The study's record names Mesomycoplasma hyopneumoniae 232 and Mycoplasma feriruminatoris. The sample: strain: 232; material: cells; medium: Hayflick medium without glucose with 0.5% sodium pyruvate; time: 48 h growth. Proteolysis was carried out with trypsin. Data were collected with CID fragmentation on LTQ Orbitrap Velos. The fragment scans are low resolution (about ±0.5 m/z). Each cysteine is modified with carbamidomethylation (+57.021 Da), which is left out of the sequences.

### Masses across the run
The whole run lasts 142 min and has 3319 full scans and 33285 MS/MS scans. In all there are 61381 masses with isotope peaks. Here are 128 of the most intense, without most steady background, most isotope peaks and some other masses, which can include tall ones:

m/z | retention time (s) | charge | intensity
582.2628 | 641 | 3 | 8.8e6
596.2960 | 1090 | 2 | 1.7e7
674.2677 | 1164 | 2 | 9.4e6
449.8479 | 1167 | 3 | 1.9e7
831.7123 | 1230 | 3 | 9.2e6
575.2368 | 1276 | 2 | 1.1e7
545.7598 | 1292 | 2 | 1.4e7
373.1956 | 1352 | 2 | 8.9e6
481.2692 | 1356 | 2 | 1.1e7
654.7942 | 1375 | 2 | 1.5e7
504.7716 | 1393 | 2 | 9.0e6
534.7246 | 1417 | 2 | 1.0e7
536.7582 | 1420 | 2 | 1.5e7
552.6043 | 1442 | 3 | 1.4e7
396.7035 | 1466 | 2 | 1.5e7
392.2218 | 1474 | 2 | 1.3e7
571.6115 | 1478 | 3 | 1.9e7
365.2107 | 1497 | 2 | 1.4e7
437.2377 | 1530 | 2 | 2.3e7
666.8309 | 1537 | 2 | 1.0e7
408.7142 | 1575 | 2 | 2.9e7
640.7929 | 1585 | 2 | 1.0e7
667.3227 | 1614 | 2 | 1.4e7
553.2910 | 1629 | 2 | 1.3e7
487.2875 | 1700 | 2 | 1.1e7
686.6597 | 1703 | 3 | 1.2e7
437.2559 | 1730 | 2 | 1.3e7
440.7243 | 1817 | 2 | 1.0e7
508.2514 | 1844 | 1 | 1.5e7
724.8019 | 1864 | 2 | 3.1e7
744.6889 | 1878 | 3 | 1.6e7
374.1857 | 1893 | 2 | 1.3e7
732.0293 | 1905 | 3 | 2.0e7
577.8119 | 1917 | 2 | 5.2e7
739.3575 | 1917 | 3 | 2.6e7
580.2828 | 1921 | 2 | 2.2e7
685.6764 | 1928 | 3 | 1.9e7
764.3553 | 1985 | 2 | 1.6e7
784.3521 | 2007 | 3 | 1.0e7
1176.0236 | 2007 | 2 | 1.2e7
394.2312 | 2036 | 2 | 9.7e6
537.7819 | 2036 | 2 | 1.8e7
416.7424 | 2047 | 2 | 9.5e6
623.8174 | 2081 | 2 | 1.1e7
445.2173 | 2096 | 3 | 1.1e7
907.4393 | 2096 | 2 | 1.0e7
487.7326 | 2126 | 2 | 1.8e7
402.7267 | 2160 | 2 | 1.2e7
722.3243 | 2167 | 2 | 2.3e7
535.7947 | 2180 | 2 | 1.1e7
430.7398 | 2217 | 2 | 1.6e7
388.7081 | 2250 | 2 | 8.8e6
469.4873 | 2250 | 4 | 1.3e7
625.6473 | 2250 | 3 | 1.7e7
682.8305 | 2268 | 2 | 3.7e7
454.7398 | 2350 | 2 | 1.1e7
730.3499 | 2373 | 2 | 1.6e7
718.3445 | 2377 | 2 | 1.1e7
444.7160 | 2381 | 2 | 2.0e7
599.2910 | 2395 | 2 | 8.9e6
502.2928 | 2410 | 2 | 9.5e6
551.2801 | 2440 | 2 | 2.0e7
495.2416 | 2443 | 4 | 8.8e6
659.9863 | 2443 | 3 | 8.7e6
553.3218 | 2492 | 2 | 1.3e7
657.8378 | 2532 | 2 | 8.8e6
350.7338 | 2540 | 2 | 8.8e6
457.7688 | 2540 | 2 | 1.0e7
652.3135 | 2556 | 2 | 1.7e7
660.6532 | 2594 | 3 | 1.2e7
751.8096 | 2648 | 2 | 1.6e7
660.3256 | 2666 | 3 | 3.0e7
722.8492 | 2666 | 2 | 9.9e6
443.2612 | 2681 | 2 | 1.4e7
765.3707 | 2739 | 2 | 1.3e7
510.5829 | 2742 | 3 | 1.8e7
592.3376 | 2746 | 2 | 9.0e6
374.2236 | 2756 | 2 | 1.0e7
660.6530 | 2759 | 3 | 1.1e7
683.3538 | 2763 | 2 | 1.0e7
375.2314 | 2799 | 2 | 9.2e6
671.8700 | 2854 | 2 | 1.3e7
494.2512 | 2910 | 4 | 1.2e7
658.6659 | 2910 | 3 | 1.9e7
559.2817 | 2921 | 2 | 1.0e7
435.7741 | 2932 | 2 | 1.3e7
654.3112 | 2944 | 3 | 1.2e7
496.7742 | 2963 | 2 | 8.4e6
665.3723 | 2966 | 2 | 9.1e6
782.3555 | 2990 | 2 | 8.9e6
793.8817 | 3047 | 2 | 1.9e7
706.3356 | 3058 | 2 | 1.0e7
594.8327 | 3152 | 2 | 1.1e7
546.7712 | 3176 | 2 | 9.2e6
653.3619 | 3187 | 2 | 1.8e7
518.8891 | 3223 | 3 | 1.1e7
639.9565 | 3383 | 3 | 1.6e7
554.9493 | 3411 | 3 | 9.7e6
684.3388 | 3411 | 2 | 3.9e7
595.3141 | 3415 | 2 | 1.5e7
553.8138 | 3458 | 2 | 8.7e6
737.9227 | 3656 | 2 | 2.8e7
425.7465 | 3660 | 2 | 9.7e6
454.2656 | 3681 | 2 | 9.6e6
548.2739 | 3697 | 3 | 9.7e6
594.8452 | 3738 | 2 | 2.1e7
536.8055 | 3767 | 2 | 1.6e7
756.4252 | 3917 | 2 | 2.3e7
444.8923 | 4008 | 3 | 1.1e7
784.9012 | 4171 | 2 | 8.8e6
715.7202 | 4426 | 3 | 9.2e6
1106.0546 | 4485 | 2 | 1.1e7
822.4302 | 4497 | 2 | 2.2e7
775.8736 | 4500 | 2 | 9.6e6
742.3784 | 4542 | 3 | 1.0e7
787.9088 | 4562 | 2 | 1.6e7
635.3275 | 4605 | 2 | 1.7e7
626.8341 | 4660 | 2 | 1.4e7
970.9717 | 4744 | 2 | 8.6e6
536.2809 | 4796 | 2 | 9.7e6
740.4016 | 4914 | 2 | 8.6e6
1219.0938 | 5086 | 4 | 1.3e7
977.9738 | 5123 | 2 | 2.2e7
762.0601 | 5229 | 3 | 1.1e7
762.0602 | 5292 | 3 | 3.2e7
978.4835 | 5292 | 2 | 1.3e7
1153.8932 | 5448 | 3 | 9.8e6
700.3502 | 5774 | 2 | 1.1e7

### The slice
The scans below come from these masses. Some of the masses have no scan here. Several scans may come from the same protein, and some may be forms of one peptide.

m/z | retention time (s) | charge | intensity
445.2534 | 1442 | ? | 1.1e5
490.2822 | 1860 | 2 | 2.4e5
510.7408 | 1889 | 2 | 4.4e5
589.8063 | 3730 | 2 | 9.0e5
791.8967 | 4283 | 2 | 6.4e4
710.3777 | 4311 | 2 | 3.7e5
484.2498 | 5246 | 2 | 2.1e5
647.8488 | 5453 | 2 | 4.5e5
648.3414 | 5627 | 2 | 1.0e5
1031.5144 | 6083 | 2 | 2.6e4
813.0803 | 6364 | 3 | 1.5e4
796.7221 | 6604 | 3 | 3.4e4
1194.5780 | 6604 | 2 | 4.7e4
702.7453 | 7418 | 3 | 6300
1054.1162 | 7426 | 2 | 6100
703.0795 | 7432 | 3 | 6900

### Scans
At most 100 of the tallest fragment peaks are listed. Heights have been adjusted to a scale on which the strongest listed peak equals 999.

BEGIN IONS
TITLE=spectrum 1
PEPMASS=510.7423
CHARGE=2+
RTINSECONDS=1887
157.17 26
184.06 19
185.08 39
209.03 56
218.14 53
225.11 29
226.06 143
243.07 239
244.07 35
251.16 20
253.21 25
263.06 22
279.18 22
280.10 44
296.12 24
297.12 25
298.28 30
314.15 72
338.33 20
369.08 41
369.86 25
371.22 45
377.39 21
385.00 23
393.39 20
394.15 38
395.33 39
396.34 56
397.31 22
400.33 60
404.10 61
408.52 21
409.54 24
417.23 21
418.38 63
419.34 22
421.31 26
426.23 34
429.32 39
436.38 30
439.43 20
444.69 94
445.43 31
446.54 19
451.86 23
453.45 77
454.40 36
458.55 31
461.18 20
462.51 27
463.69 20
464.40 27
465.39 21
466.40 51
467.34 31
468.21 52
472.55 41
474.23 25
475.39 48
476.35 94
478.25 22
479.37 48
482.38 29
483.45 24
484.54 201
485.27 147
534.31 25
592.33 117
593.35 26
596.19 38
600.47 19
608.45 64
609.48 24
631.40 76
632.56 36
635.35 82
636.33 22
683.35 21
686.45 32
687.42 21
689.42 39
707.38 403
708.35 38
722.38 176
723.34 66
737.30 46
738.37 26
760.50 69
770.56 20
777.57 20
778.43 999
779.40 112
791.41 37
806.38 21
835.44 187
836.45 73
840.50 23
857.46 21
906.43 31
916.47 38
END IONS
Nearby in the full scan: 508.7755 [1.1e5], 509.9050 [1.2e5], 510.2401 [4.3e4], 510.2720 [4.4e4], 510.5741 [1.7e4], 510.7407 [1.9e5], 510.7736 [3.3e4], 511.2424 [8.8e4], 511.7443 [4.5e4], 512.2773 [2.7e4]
Plausible peptides:
  NQADTSWAK [very high]
Peaks accounted for:
218.14 → y2+
592.33 → y5+
707.38 → y6+
778.43 → y7+
906.43 → y8+
243.07 → b2+
314.15 → b3+
474.23 → y4-NH3+
444.69 → y8-H2O++
225.11 → b2-H2O+
226.06 → b2-NH3+
296.12 → b3-H2O+
297.12 → b3-NH3+
593.35 → y5+ isotope
708.35 → y6+ isotope
779.40 → y7+ isotope

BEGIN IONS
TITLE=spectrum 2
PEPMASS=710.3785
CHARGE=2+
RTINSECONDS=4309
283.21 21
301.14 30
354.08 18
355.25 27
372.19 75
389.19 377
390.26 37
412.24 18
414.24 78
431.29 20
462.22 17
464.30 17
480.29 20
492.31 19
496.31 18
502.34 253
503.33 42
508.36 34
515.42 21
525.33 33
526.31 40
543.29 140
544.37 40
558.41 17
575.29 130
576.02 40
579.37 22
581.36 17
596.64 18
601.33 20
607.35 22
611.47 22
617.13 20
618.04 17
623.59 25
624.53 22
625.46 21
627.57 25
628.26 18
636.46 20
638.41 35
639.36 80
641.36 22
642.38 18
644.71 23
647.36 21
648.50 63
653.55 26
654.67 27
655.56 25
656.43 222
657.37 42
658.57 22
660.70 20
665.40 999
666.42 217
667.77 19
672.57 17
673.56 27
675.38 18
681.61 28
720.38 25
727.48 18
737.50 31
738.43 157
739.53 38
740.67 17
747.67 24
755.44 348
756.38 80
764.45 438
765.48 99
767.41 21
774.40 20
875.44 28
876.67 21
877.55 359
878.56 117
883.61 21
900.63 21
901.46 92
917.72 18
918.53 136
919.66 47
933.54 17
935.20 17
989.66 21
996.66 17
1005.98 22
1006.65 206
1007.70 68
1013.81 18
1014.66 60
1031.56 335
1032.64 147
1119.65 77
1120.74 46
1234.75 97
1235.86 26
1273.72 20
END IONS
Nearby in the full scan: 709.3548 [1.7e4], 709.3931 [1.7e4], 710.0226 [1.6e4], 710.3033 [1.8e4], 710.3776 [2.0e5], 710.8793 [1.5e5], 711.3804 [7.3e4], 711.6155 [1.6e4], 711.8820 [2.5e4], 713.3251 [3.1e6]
Plausible peptides:
  NADLELVYINQK [very high]
Peaks accounted for:
389.19 → y3+
502.34 → y4+
665.40 → y5+
764.45 → y6+
877.55 → y7+
1006.65 → y8+
1119.65 → y9+
1234.75 → y10+
301.14 → b3+
414.24 → b4+
543.29 → b5+
656.43 → b6+
755.44 → b7+
918.53 → b8+
1031.56 → b9+
1273.72 → b11+
372.19 → y3-NH3+
647.36 → y5-H2O+
989.66 → y8-NH3+
283.21 → b3-H2O+
525.33 → b5-H2O+
526.31 → b5-NH3+
638.41 → b6-H2O+
639.36 → b6-NH3+
737.50 → b7-H2O+
738.43 → b7-NH3+
901.46 → b8-NH3+
390.26 → y3+ isotope
503.33 → y4+ isotope
544.37 → b5+ isotope
657.37 → b6+ isotope
666.42 → y5+ isotope
739.53 → b7-NH3+ isotope
756.38 → b7+ isotope
765.48 → y6+ isotope
878.56 → y7+ isotope
919.66 → b8+ isotope
1007.70 → y8+ isotope
1032.64 → b9+ isotope
1120.74 → y9+ isotope
1235.86 → y10+ isotope

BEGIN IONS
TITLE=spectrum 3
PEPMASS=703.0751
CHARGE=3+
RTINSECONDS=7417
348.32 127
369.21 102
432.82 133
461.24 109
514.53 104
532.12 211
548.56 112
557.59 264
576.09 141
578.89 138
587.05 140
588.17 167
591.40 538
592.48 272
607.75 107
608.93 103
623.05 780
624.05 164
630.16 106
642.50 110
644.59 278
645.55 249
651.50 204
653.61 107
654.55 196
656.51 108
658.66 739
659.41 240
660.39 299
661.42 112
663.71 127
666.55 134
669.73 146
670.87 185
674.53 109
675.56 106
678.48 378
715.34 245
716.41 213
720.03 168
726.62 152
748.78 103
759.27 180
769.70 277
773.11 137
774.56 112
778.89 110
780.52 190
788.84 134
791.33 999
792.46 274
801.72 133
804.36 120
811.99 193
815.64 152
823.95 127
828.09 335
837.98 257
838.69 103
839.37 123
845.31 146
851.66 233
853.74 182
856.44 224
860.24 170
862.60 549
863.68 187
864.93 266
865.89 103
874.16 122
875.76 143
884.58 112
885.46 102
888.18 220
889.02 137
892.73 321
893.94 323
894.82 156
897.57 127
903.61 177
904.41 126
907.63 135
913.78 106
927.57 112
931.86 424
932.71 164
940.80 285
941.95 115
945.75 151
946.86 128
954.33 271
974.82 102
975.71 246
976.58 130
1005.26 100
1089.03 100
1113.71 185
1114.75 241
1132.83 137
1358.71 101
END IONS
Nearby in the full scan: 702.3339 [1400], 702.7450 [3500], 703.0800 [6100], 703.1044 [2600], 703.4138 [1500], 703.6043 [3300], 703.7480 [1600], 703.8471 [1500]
Plausible peptides:
  LLAASGFITGSIIALSPYLAK with an M+1 precursor [low]
  LLAASGFLTGSIIALSPYLAK with an M+1 precursor [low]
I/L variants: identical fragment masses.
Peaks accounted for (top candidate):
591.40 → y5+
678.48 → y6+
862.60 → y8+
975.71 → y9+
940.80 → y19++
623.05 → b13++
658.66 → b14++
774.56 → y7-NH3+
642.50 → b7-H2O+
592.48 → y5+ isotope
863.68 → y8+ isotope
976.58 → y9+ isotope

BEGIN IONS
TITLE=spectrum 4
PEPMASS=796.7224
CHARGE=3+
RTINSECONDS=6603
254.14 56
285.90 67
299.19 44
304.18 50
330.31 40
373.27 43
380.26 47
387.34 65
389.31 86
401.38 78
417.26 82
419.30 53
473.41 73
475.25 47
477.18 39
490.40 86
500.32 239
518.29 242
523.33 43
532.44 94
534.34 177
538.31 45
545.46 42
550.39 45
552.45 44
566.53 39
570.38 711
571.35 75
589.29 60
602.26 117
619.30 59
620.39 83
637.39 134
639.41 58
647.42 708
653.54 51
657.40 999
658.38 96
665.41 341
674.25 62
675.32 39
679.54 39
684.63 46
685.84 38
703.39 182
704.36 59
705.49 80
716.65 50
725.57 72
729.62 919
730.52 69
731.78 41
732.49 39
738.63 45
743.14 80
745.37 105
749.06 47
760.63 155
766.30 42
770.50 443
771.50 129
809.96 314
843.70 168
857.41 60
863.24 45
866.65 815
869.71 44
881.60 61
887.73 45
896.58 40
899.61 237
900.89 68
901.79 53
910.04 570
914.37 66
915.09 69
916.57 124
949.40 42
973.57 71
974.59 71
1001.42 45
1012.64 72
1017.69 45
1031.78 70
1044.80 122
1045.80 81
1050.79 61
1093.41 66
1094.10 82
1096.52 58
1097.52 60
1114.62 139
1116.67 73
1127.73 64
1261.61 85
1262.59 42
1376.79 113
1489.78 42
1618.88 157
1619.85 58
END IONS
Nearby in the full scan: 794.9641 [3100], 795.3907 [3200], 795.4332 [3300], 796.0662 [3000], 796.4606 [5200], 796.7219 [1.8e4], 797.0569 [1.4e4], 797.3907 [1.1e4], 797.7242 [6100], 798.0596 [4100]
Plausible peptides:
  YYFDNPNSLFDLEISPLANR [very high]
Peaks accounted for:
473.41 → y4+
570.38 → y5+
657.40 → y6+
770.50 → y7+
899.61 → y8+
1012.64 → y9+
1127.73 → y10+
843.70 → y15++
1031.78 → y18++
589.29 → b4+
703.39 → b5+
914.37 → b7+
1001.42 → b8+
1114.62 → b9+
1261.61 → b10+
1376.79 → b11+
1489.78 → b12+
745.37 → b12++
1618.88 → b13+
809.96 → b13++
866.65 → b14++
910.04 → b15++
1050.79 → b18++
552.45 → y5-H2O+
881.60 → y8-H2O+
1096.52 → b9-H2O+
1097.52 → b9-NH3+
299.19 → a2+
658.38 → y6+ isotope
704.36 → b5+ isotope
771.50 → y7+ isotope
1262.59 → b10+ isotope
1619.85 → b13+ isotope

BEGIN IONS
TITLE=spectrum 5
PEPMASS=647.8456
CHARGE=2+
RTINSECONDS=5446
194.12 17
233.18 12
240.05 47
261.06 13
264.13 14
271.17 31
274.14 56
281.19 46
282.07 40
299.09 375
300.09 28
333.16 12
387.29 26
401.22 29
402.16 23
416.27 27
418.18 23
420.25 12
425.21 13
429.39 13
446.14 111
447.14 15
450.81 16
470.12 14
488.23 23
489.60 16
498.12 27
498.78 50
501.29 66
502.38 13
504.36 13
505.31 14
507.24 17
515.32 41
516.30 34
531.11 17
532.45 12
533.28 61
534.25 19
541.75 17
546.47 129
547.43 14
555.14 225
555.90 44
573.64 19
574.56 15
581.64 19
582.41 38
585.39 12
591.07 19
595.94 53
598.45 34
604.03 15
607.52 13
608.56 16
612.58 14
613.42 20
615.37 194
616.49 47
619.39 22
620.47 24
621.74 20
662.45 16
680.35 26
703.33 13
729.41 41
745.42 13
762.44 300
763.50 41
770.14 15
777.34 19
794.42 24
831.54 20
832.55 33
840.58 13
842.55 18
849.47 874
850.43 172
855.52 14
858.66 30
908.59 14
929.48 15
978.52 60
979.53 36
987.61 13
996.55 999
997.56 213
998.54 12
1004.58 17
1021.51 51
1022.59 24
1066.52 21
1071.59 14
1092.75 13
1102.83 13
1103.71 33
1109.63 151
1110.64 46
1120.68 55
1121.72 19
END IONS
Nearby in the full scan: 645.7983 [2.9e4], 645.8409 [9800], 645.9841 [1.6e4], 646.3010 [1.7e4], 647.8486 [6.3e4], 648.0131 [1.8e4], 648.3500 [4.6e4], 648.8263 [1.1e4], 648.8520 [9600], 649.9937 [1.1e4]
Plausible peptides:
  NALFSFNNLVR [high]
Peaks accounted for:
274.14 → y2+
387.29 → y3+
501.29 → y4+
615.37 → y5+
762.44 → y6+
849.47 → y7+
996.55 → y8+
498.78 → y8++
1109.63 → y9+
555.14 → y9++
299.09 → b3+
446.14 → b4+
533.28 → b5+
680.35 → b6+
794.42 → b7+
1021.51 → b9+
1120.68 → b10+
831.54 → y7-H2O+
978.52 → y8-H2O+
546.47 → y9-H2O++
281.19 → b3-H2O+
515.32 → b5-H2O+
271.17 → a3+
418.18 → a4+
447.14 → b4+ isotope
502.38 → y4+ isotope
534.25 → b5+ isotope
616.49 → y5+ isotope
763.50 → y6+ isotope
850.43 → y7+ isotope
997.56 → y8+ isotope
1022.59 → b9+ isotope
1110.64 → y9+ isotope
1121.72 → b10+ isotope

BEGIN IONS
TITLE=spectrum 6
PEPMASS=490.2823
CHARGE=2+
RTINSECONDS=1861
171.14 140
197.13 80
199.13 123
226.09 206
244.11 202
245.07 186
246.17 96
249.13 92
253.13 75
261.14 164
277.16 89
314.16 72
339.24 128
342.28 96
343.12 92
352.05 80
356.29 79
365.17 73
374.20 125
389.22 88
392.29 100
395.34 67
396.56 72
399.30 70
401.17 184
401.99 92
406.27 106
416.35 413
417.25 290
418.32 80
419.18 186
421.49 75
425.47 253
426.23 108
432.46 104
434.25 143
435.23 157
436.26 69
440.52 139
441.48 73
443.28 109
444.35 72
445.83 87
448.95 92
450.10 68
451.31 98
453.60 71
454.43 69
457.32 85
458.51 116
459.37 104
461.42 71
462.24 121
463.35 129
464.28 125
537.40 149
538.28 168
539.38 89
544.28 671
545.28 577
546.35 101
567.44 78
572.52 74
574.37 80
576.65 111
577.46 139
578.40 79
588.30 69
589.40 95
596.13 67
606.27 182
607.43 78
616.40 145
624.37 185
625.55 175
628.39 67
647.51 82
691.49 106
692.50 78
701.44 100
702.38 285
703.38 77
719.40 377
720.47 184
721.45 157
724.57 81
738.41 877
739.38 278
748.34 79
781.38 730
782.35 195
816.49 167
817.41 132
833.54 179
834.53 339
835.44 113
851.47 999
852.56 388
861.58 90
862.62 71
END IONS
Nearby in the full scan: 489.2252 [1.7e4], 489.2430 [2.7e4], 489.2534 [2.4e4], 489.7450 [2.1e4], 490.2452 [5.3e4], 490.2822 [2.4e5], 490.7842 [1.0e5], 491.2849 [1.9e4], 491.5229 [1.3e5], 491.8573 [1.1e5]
Plausible peptides:
  KLNSYLNK [very high]
Peaks accounted for:
261.14 → y2+
374.20 → y3+
537.40 → y4+
624.37 → y5+
738.41 → y6+
851.47 → y7+
443.28 → b4+
606.27 → b5+
719.40 → b6+
833.54 → b7+
244.11 → y2-NH3+
339.24 → b3-NH3+
588.30 → b5-H2O+
701.44 → b6-H2O+
702.38 → b6-NH3+
607.43 → b5+ isotope
703.38 → b6-NH3+ isotope
720.47 → b6+ isotope
739.38 → y6+ isotope
852.56 → y7+ isotope

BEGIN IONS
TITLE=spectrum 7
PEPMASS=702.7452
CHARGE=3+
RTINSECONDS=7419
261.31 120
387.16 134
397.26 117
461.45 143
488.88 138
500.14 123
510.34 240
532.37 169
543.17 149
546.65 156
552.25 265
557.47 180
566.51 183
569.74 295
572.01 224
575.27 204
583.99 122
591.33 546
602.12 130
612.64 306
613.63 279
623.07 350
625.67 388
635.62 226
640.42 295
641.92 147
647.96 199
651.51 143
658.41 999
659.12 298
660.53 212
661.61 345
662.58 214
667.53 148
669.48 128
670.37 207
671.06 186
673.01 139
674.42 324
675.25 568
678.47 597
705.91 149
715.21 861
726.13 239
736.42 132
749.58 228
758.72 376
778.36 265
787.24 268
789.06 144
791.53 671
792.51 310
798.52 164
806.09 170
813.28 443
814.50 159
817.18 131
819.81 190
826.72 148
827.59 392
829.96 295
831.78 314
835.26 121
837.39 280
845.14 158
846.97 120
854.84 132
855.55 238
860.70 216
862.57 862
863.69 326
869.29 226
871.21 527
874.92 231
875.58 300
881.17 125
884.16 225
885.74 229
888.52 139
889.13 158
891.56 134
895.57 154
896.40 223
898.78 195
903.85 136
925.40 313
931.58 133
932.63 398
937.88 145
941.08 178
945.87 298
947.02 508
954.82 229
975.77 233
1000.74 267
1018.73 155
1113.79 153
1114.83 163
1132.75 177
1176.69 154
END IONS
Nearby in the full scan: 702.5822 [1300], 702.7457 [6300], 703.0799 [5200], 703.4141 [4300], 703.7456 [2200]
Plausible peptides:
  LLAASGFITGSIIALSPYLAK [low]
  LLAASGFLTGSIIALSPYLAK [low]
I/L variants: identical fragment masses.
Peaks accounted for (top candidate):
591.33 → y5+
678.47 → y6+
791.53 → y7+
862.57 → y8+
975.77 → y9+
667.53 → y13++
931.58 → b10+
1018.73 → b11+
566.51 → b12++
623.07 → b13++
658.41 → b14++
715.21 → b15++
758.72 → b16++
888.52 → b18++
792.51 → y7+ isotope
863.69 → y8+ isotope

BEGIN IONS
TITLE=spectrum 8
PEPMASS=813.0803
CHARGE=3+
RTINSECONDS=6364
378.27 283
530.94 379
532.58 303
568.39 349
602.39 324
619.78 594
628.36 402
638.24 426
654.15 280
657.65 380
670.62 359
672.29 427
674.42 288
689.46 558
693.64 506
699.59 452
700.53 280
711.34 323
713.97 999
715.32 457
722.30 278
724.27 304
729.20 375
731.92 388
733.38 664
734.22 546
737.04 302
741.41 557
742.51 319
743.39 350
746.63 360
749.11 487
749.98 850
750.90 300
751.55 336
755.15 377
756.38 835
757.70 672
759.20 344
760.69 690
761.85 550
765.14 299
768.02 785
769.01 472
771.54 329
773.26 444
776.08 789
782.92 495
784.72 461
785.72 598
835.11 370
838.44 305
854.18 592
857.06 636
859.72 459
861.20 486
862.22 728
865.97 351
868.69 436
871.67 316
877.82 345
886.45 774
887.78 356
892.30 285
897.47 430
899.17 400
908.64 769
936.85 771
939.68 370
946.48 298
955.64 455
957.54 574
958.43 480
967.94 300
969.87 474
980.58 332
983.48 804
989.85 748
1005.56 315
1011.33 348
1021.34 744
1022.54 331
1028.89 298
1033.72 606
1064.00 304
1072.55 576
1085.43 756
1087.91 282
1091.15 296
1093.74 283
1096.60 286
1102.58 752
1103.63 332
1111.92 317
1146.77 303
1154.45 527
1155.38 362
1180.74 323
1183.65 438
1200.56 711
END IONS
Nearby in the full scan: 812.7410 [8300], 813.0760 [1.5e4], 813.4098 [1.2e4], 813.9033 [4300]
Plausible peptides:
  TIYVTEFVGNNIQAATGEFSFK with an M+1 precursor [low]
  TIYVTEFVGNN[+0.9840]IQAATGEFSFK [very low]
The extra dalton could be deamidation or an isotope peak.
Peaks accounted for (top candidate):
886.45 → y8+
957.54 → y9+
1085.43 → y10+
713.97 → y13++
980.58 → y18++
378.27 → b3+
619.78 → b11++
776.08 → b14++
1028.89 → b19++
1096.60 → a10+

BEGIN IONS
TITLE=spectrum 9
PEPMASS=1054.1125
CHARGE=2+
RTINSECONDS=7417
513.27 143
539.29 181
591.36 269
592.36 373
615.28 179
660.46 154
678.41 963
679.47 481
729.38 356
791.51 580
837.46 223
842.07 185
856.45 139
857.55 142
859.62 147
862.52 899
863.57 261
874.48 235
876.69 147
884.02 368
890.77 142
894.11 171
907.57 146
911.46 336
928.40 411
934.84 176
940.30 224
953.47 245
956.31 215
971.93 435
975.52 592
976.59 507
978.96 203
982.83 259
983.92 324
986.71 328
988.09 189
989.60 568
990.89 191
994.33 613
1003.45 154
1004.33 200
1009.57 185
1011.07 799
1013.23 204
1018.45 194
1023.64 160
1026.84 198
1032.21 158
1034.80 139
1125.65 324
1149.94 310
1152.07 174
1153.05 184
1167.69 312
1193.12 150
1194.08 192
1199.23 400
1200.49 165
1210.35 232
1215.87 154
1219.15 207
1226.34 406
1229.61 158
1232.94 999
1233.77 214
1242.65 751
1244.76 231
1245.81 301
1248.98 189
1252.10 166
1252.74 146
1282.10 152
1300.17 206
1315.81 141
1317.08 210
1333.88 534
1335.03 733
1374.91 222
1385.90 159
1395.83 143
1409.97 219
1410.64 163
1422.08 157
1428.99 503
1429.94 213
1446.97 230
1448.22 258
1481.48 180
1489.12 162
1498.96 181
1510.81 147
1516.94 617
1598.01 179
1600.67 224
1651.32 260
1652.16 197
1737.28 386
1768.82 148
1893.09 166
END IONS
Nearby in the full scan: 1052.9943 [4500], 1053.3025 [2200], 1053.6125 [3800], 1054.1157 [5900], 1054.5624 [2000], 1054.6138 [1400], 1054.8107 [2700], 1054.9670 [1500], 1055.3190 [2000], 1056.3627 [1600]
Plausible peptides:
  LLAASGFITGSIIALSPYLAK with an M+1 precursor [low]
  LLAASGFLTGSIIALSPYLAK with an M+1 precursor [low]
I/L variants: identical fragment masses.
Peaks accounted for (top candidate):
591.36 → y5+
678.41 → y6+
791.51 → y7+
862.52 → y8+
975.52 → y9+
1232.94 → y12+
1333.88 → y13+
1446.97 → y14+
513.27 → b6+
660.46 → b7+
874.48 → b9+
1018.45 → b11+
1244.76 → b13+
1315.81 → b14+
1428.99 → b15+
856.45 → b9-H2O+
679.47 → y6+ isotope
863.57 → y8+ isotope
1233.77 → y12+ isotope
1429.94 → b15+ isotope

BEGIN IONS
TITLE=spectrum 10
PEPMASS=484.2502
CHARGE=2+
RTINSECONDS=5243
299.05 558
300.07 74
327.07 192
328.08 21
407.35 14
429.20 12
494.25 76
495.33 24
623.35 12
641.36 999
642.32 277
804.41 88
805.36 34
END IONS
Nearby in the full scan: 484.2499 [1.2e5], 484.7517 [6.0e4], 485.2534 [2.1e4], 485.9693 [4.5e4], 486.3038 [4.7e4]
Plausible peptides:
  YYFSFLK [very high]
Peaks accounted for:
407.35 → y3+
494.25 → y4+
641.36 → y5+
804.41 → y6+
327.07 → b2+
623.35 → y5-H2O+
299.05 → a2+
495.33 → y4+ isotope
642.32 → y5+ isotope
805.36 → y6+ isotope

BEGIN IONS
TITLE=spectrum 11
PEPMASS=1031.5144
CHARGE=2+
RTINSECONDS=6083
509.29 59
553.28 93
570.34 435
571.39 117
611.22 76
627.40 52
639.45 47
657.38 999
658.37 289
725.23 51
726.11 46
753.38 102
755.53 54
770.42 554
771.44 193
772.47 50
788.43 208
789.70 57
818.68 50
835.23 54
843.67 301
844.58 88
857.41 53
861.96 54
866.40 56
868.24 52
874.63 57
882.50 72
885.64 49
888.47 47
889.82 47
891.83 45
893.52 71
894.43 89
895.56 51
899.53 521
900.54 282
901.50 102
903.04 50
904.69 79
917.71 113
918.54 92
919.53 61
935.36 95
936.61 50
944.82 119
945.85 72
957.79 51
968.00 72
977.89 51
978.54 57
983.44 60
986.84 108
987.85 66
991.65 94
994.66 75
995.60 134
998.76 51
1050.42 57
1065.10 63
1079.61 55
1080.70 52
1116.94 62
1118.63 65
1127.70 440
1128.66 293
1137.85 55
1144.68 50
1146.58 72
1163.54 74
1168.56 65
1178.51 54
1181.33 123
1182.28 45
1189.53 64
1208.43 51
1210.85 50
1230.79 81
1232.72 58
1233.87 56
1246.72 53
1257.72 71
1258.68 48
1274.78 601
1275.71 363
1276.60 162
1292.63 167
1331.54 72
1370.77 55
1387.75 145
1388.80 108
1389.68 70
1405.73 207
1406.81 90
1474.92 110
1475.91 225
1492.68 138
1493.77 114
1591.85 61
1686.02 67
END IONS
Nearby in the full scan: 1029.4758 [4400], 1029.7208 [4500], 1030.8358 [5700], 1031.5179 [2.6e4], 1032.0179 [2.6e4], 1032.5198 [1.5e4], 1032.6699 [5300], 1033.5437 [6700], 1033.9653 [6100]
Compared with scan 4, this peptide measures about 326.13 Da lighter. Recurring here: that scan's y5+, y6+, y8+, y10+ and y15++. Shifted by that mass: that scan's b9+ to 788.43 (b7+ here), b10+ to 935.36 (b8+ here), b11+ to 1050.42 (b9+ here), b12+ to 1163.54 (b10+ here), b13+ to 1292.63 (b11+ here).
Plausible peptides:
  FDNPNSLFDLEISPLANR [very high]
Peaks accounted for:
570.34 → y5+
657.38 → y6+
899.53 → y8+
1127.70 → y10+
1274.78 → y11+
1387.75 → y12+
1474.92 → y13+
1686.02 → y15+
843.67 → y15++
788.43 → b7+
935.36 → b8+
1050.42 → b9+
1163.54 → b10+
1292.63 → b11+
1405.73 → b12+
1492.68 → b13+
553.28 → y5-NH3+
639.45 → y6-H2O+
753.38 → y7-NH3+
882.50 → y8-NH3+
994.66 → y9-H2O+
995.60 → y9-NH3+
1257.72 → y11-NH3+
1370.77 → y12-NH3+
1146.58 → b10-NH3+
770.42 → y7+ or b7-H2O+
571.39 → y5+ isotope
1128.66 → y10+ isotope
1258.68 → y11-NH3+ isotope
1275.71 → y11+ isotope
1388.80 → y12+ isotope
1406.81 → b12+ isotope
1493.77 → b13+ isotope

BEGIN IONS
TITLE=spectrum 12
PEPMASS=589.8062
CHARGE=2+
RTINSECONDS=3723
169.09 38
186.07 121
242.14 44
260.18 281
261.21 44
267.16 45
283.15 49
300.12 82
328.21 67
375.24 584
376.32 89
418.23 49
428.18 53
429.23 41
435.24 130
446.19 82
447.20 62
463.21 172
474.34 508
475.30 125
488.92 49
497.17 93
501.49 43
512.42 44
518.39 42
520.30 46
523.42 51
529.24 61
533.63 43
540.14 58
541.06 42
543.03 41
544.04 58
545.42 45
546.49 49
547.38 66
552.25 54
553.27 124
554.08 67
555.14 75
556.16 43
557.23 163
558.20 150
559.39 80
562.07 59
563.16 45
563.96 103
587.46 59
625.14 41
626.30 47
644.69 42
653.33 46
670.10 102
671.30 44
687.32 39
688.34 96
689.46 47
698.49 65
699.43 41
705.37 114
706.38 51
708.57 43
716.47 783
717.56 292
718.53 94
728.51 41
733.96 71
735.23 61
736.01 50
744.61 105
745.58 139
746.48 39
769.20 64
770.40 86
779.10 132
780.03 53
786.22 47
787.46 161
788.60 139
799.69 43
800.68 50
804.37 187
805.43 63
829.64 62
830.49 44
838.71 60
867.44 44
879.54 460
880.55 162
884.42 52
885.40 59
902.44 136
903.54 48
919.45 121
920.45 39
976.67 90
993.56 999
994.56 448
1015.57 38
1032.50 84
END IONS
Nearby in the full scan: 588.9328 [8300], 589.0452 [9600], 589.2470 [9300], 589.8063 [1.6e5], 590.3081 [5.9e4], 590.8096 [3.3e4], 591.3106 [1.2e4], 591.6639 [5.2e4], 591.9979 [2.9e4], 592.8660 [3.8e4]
Plausible peptides:
  GQNYEIVDLK [very high]
Peaks accounted for:
260.18 → y2+
375.24 → y3+
474.34 → y4+
587.46 → y5+
716.47 → y6+
879.54 → y7+
993.56 → y8+
186.07 → b2+
300.12 → b3+
463.21 → b4+
705.37 → b6+
804.37 → b7+
919.45 → b8+
1032.50 → b9+
698.49 → y6-H2O+
169.09 → b2-NH3+
283.15 → b3-NH3+
446.19 → b4-NH3+
687.32 → b6-H2O+
688.34 → b6-NH3+
787.46 → b7-NH3+
902.44 → b8-NH3+
1015.57 → b9-NH3+
435.24 → a4+
376.32 → y3+ isotope
475.30 → y4+ isotope
689.46 → b6-NH3+ isotope
706.38 → b6+ isotope
717.56 → y6+ isotope
805.43 → b7+ isotope
880.55 → y7+ isotope
903.54 → b8-NH3+ isotope
920.45 → b8+ isotope
994.56 → y8+ isotope

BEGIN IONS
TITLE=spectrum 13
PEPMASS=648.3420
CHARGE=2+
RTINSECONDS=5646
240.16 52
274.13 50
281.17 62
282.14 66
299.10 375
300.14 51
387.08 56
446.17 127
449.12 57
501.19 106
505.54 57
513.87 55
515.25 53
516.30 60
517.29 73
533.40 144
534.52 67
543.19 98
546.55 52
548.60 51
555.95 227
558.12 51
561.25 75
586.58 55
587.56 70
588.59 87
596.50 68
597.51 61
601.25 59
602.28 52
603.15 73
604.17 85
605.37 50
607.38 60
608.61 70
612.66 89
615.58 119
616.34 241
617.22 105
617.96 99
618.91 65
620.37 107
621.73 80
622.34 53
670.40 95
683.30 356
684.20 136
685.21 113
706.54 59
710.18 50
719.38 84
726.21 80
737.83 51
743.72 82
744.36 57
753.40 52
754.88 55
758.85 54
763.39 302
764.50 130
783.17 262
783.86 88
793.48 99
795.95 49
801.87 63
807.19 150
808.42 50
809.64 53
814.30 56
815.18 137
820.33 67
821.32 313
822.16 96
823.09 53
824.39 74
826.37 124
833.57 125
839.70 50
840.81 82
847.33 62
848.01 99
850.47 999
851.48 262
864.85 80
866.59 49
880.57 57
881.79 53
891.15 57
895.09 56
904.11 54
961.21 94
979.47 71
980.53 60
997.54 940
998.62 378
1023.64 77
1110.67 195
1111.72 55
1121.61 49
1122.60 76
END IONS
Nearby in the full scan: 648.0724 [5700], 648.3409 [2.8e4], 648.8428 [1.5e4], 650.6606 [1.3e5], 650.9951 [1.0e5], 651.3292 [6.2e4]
Compared with scan 5, the neutral mass is about 0.99 Da heavier. The peaks in common include that scan's b3+, b4+, b5+, y2+ and y4+.
Plausible peptides:
  NALFSFN[+0.9840]NLVR [moderate]
  NALFSFNN[+0.9840]LVR [very low]
The doubt is over which residue is modified.
Peaks accounted for (top candidate):
274.13 → y2+
501.19 → y4+
616.34 → y5+
763.39 → y6+
850.47 → y7+
997.54 → y8+
1110.67 → y9+
555.95 → y9++
299.10 → b3+
446.17 → b4+
533.40 → b5+
1121.61 → b10+
979.47 → y8-H2O+
281.17 → b3-H2O+
282.14 → b3-NH3+
515.25 → b5-H2O+
516.30 → b5-NH3+
534.52 → b5+ isotope
617.22 → y5+ isotope
764.50 → y6+ isotope
851.48 → y7+ isotope
998.62 → y8+ isotope
1111.72 → y9+ isotope

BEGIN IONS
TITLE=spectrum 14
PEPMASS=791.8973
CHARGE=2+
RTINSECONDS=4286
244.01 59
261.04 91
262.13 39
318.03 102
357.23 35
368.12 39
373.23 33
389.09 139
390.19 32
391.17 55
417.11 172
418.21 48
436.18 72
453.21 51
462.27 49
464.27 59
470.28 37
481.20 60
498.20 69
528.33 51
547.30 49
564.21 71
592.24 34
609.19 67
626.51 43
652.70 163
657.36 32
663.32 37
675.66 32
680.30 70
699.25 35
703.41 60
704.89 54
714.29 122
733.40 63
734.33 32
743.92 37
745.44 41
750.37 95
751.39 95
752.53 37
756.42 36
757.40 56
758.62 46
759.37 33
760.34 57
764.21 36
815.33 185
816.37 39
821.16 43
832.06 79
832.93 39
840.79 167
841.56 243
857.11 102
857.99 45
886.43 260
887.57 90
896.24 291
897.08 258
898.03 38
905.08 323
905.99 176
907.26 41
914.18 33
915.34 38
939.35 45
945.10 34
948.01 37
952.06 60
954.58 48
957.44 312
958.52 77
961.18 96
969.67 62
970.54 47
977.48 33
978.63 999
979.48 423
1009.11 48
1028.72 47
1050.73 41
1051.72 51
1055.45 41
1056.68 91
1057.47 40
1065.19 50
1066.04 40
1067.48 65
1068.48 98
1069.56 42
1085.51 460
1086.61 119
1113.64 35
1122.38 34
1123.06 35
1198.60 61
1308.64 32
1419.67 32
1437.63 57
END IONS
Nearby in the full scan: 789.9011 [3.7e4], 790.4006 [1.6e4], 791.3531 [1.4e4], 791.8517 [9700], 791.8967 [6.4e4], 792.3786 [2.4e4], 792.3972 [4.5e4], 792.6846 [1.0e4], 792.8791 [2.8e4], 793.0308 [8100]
Plausible peptides:
  VGNNIQAATGEFSFK [very high]
Peaks accounted for:
528.33 → y4+
657.36 → y5+
714.29 → y6+
815.33 → y7+
886.43 → y8+
957.44 → y9+
1085.51 → y10+
1198.60 → y11+
498.20 → b5+
1055.45 → b11+
939.35 → y9-H2O+
1067.48 → y10-H2O+
1068.48 → y10-NH3+
368.12 → b4-NH3+
481.20 → b5-NH3+
609.19 → b6-NH3+
680.30 → b7-NH3+
750.37 → b8-H2O+
1419.67 → b14-NH3+
357.23 → a4+
470.28 → a5+
816.37 → y7+ isotope
887.57 → y8+ isotope
958.52 → y9+ isotope
1069.56 → y10-NH3+ isotope
1086.61 → y10+ isotope

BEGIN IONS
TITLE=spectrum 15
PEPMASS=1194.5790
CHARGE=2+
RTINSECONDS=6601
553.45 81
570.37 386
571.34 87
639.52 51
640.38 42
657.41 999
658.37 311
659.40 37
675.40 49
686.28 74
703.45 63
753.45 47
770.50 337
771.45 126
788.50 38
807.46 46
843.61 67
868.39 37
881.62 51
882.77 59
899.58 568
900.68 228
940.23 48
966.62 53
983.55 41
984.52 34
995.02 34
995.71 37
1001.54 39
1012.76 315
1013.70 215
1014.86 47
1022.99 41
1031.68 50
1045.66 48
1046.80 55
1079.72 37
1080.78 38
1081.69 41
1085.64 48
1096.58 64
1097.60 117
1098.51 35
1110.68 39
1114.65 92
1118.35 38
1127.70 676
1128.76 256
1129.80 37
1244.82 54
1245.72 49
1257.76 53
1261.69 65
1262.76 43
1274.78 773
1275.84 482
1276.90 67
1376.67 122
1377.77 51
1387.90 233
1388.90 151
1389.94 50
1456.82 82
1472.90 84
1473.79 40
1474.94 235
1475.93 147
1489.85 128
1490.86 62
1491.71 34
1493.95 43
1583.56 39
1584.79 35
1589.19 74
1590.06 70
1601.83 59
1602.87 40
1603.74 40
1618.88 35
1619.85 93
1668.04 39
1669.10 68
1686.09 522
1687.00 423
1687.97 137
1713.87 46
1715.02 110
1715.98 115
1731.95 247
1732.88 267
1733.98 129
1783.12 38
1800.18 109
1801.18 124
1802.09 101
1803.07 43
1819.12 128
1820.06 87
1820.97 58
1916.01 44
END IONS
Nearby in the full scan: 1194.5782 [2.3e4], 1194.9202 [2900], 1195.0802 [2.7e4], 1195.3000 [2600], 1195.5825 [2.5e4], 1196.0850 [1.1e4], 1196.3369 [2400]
The same neutral mass as scan 4, at another charge and at about the same time. The peaks in common include that scan's y5+, y6+, y7+, y8+, y9+, y10+, y15++ and y18++.
Plausible peptides:
  YYFDNPNSLFDLEISPLANR [very high]
Peaks accounted for:
570.37 → y5+
657.41 → y6+
770.50 → y7+
899.58 → y8+
1012.76 → y9+
1127.70 → y10+
1274.78 → y11+
1387.90 → y12+
1474.94 → y13+
1686.09 → y15+
843.61 → y15++
1800.18 → y16+
1031.68 → y18++
703.45 → b5+
1001.54 → b8+
1114.65 → b9+
1261.69 → b10+
1376.67 → b11+
1489.85 → b12+
1618.88 → b13+
1731.95 → b14+
1916.01 → b16+
553.45 → y5-NH3+
639.52 → y6-H2O+
881.62 → y8-H2O+
995.71 → y9-NH3+
1110.68 → y10-NH3+
1257.76 → y11-NH3+
1456.82 → y13-H2O+
1668.04 → y15-H2O+
1783.12 → y16-NH3+
983.55 → b8-H2O+
1096.58 → b9-H2O+
1097.60 → b9-NH3+
1601.83 → b13-NH3+
1713.87 → b14-H2O+
675.40 → a5+
658.37 → y6+ isotope
771.45 → y7+ isotope
900.68 → y8+ isotope
1013.70 → y9+ isotope
1098.51 → b9-NH3+ isotope
1128.76 → y10+ isotope
1262.76 → b10+ isotope
1275.84 → y11+ isotope
1377.77 → b11+ isotope
1388.90 → y12+ isotope
1475.93 → y13+ isotope
1490.86 → b12+ isotope
1602.87 → b13-NH3+ isotope
1687.00 → y15+ isotope
1732.88 → b14+ isotope
1801.18 → y16+ isotope

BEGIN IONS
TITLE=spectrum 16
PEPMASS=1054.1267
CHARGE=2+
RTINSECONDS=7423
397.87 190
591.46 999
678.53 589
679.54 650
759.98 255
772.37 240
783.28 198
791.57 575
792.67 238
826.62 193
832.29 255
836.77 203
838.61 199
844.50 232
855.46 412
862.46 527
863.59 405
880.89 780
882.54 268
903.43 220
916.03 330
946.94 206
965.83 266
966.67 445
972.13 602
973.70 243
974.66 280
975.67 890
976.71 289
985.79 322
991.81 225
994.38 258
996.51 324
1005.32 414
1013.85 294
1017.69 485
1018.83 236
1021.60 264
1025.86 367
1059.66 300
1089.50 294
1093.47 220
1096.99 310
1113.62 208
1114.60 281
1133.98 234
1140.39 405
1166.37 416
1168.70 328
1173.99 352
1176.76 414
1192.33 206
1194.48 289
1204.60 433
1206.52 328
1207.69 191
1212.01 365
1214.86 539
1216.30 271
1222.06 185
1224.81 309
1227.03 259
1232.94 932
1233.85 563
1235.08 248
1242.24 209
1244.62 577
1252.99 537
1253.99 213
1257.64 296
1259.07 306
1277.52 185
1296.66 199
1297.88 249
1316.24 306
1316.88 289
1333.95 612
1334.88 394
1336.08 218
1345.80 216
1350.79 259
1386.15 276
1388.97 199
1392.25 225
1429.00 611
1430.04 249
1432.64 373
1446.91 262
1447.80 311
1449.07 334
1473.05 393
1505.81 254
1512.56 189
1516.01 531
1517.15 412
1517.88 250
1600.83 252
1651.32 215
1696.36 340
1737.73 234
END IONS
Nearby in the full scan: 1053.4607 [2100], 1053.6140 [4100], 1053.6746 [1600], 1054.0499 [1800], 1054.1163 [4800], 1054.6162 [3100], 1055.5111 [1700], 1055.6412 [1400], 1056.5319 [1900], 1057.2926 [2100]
Plausible peptides:
  LLAASGFITGSIIALSPYLAK with an M+1 precursor [low]
  LLAASGFLTGSIIALSPYLAK with an M+1 precursor [low]
I/L variants: identical fragment masses.
Peaks accounted for (top candidate):
591.46 → y5+
678.53 → y6+
791.57 → y7+
862.46 → y8+
975.67 → y9+
1232.94 → y12+
1333.95 → y13+
1446.91 → y14+
1429.00 → b15+
1516.01 → b16+
1316.88 → y13-NH3+
1297.88 → b14-H2O+
792.67 → y7+ isotope
976.71 → y9+ isotope
1233.85 → y12+ isotope
1334.88 → y13+ isotope
1430.04 → b15+ isotope
1517.15 → b16+ isotope

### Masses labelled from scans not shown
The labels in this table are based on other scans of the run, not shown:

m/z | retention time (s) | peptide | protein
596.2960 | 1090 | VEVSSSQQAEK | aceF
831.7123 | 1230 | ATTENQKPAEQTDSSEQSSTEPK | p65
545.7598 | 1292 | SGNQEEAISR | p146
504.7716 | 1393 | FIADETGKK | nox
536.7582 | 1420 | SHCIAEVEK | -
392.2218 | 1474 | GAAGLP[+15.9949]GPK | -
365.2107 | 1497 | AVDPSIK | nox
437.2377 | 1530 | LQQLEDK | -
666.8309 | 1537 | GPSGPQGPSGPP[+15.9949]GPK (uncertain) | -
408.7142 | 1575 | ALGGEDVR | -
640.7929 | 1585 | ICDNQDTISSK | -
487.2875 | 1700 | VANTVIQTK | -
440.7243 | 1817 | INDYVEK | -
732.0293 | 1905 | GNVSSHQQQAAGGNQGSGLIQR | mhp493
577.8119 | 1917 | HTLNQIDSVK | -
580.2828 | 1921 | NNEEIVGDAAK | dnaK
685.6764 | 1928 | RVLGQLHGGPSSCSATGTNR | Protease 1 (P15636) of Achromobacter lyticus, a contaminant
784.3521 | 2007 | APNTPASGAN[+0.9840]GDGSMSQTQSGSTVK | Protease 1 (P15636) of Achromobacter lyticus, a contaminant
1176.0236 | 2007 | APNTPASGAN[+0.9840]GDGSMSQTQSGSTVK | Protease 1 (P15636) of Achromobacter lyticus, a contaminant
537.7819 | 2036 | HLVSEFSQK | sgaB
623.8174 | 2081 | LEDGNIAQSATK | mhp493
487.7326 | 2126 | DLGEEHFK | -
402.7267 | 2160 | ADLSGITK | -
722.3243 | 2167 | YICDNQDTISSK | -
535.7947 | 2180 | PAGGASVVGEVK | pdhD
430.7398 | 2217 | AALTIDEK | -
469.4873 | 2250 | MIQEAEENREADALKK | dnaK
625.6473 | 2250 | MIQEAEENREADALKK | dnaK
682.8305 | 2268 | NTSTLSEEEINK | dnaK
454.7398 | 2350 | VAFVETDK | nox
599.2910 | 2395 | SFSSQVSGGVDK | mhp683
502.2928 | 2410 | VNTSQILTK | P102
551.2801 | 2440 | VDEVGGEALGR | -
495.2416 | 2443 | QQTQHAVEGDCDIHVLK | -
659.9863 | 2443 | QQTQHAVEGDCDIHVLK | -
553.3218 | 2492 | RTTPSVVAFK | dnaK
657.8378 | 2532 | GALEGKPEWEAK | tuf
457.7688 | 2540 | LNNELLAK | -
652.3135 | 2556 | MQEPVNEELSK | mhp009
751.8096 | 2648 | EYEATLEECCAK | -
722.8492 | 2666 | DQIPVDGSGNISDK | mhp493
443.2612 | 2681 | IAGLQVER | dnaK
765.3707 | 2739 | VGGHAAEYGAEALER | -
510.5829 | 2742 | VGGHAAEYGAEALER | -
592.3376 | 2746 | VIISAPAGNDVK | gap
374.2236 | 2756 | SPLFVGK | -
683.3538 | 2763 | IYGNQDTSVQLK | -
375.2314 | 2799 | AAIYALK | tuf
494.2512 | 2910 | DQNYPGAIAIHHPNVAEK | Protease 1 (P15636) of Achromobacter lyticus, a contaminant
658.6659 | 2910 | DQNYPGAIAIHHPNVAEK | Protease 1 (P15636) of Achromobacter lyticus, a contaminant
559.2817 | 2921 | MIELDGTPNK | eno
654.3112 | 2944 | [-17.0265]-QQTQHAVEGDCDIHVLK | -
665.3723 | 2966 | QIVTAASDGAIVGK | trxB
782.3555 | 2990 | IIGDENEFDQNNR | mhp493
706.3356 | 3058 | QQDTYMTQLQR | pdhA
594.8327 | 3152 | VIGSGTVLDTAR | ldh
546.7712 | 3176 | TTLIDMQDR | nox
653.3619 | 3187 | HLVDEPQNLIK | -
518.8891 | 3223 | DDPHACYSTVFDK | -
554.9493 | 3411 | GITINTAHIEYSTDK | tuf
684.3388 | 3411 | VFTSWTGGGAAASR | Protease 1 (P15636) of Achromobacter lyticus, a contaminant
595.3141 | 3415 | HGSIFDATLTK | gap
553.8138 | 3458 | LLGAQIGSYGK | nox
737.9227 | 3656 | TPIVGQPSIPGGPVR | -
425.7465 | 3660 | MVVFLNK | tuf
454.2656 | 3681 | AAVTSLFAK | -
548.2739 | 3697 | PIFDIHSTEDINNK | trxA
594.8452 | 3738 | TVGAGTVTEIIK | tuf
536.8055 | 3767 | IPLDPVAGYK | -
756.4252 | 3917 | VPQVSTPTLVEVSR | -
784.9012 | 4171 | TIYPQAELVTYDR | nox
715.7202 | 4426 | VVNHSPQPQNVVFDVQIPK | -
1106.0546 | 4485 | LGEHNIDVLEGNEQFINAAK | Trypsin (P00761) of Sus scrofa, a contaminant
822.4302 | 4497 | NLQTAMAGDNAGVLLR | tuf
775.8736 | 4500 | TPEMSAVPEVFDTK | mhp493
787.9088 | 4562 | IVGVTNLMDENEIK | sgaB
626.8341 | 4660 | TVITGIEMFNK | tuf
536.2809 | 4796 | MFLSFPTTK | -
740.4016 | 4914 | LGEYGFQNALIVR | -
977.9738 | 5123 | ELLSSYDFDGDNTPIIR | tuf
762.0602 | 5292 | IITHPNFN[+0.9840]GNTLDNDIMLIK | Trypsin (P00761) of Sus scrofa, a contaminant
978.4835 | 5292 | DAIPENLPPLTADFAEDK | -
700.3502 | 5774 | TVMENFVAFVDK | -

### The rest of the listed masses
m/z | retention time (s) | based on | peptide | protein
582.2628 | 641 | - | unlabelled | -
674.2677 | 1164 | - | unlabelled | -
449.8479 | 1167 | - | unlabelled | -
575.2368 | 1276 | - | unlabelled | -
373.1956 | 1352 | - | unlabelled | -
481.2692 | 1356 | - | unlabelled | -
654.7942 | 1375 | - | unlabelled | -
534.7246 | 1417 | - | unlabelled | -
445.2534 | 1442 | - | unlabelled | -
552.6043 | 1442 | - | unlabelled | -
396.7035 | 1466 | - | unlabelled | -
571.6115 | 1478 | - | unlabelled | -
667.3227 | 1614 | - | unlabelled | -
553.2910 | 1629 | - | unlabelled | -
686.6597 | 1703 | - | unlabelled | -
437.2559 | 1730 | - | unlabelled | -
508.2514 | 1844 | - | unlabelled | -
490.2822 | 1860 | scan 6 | KLNSYLNK | mhp446
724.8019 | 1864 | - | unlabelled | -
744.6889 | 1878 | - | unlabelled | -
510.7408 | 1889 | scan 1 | NQADTSWAK | mhp446
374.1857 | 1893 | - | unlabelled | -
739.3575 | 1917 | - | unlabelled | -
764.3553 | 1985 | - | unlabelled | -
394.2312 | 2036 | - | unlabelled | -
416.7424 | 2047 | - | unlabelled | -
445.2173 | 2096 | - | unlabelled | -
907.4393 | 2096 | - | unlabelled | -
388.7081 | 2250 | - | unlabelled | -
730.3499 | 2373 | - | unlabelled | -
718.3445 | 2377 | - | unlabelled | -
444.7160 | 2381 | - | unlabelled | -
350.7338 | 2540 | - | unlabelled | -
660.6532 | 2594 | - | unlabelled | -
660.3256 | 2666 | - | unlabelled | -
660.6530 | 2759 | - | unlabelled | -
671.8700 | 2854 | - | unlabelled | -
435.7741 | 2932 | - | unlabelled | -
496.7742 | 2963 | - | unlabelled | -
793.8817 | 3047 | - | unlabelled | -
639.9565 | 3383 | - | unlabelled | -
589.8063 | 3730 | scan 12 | GQNYEIVDLK | mhp446
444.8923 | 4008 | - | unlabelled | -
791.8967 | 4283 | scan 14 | VGNNIQAATGEFSFK | mhp446
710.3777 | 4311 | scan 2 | NADLELVYINQK | mhp446
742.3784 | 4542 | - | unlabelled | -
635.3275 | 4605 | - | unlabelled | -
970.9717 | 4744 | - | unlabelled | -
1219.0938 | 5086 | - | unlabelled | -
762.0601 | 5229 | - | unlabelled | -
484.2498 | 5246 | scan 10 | YYFSFLK | mhp446
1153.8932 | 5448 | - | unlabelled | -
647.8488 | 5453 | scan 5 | NALFSFNNLVR | mhp446
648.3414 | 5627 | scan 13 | NALFSFN[+0.9840]NLVR (site uncertain) | mhp446
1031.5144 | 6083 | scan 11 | FDNPNSLFDLEISPLANR | mhp446
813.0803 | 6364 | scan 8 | TIYVTEFVGNNIQAATGEFSFK with an M+1 precursor (only a guess) | mhp446, if the peptide is right
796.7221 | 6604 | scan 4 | YYFDNPNSLFDLEISPLANR | mhp446
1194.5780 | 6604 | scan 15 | YYFDNPNSLFDLEISPLANR | mhp446
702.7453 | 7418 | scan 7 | LLAASGFITGSIIALSPYLAK (I or L uncertain) | mhp446
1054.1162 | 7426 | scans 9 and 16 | LLAASGFITGSIIALSPYLAK with an M+1 precursor (I or L uncertain) | mhp446
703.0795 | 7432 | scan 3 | LLAASGFITGSIIALSPYLAK with an M+1 precursor (I or L uncertain) | mhp446

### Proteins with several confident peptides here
- Scans 1, 2, 3, 4, 5, 6, 7, 9, 10, 11, 12, 13, 14, 15 and 16: 10 peptides of DUF1410 domain-containing protein (mhp446, Q600K9, Mesomycoplasma hyopneumoniae). These scans cover residues 12-19, 21-41, 54-68, 73-93, 136-142 and 209-249 of its 3834 residues. Scan 8 may belong here too.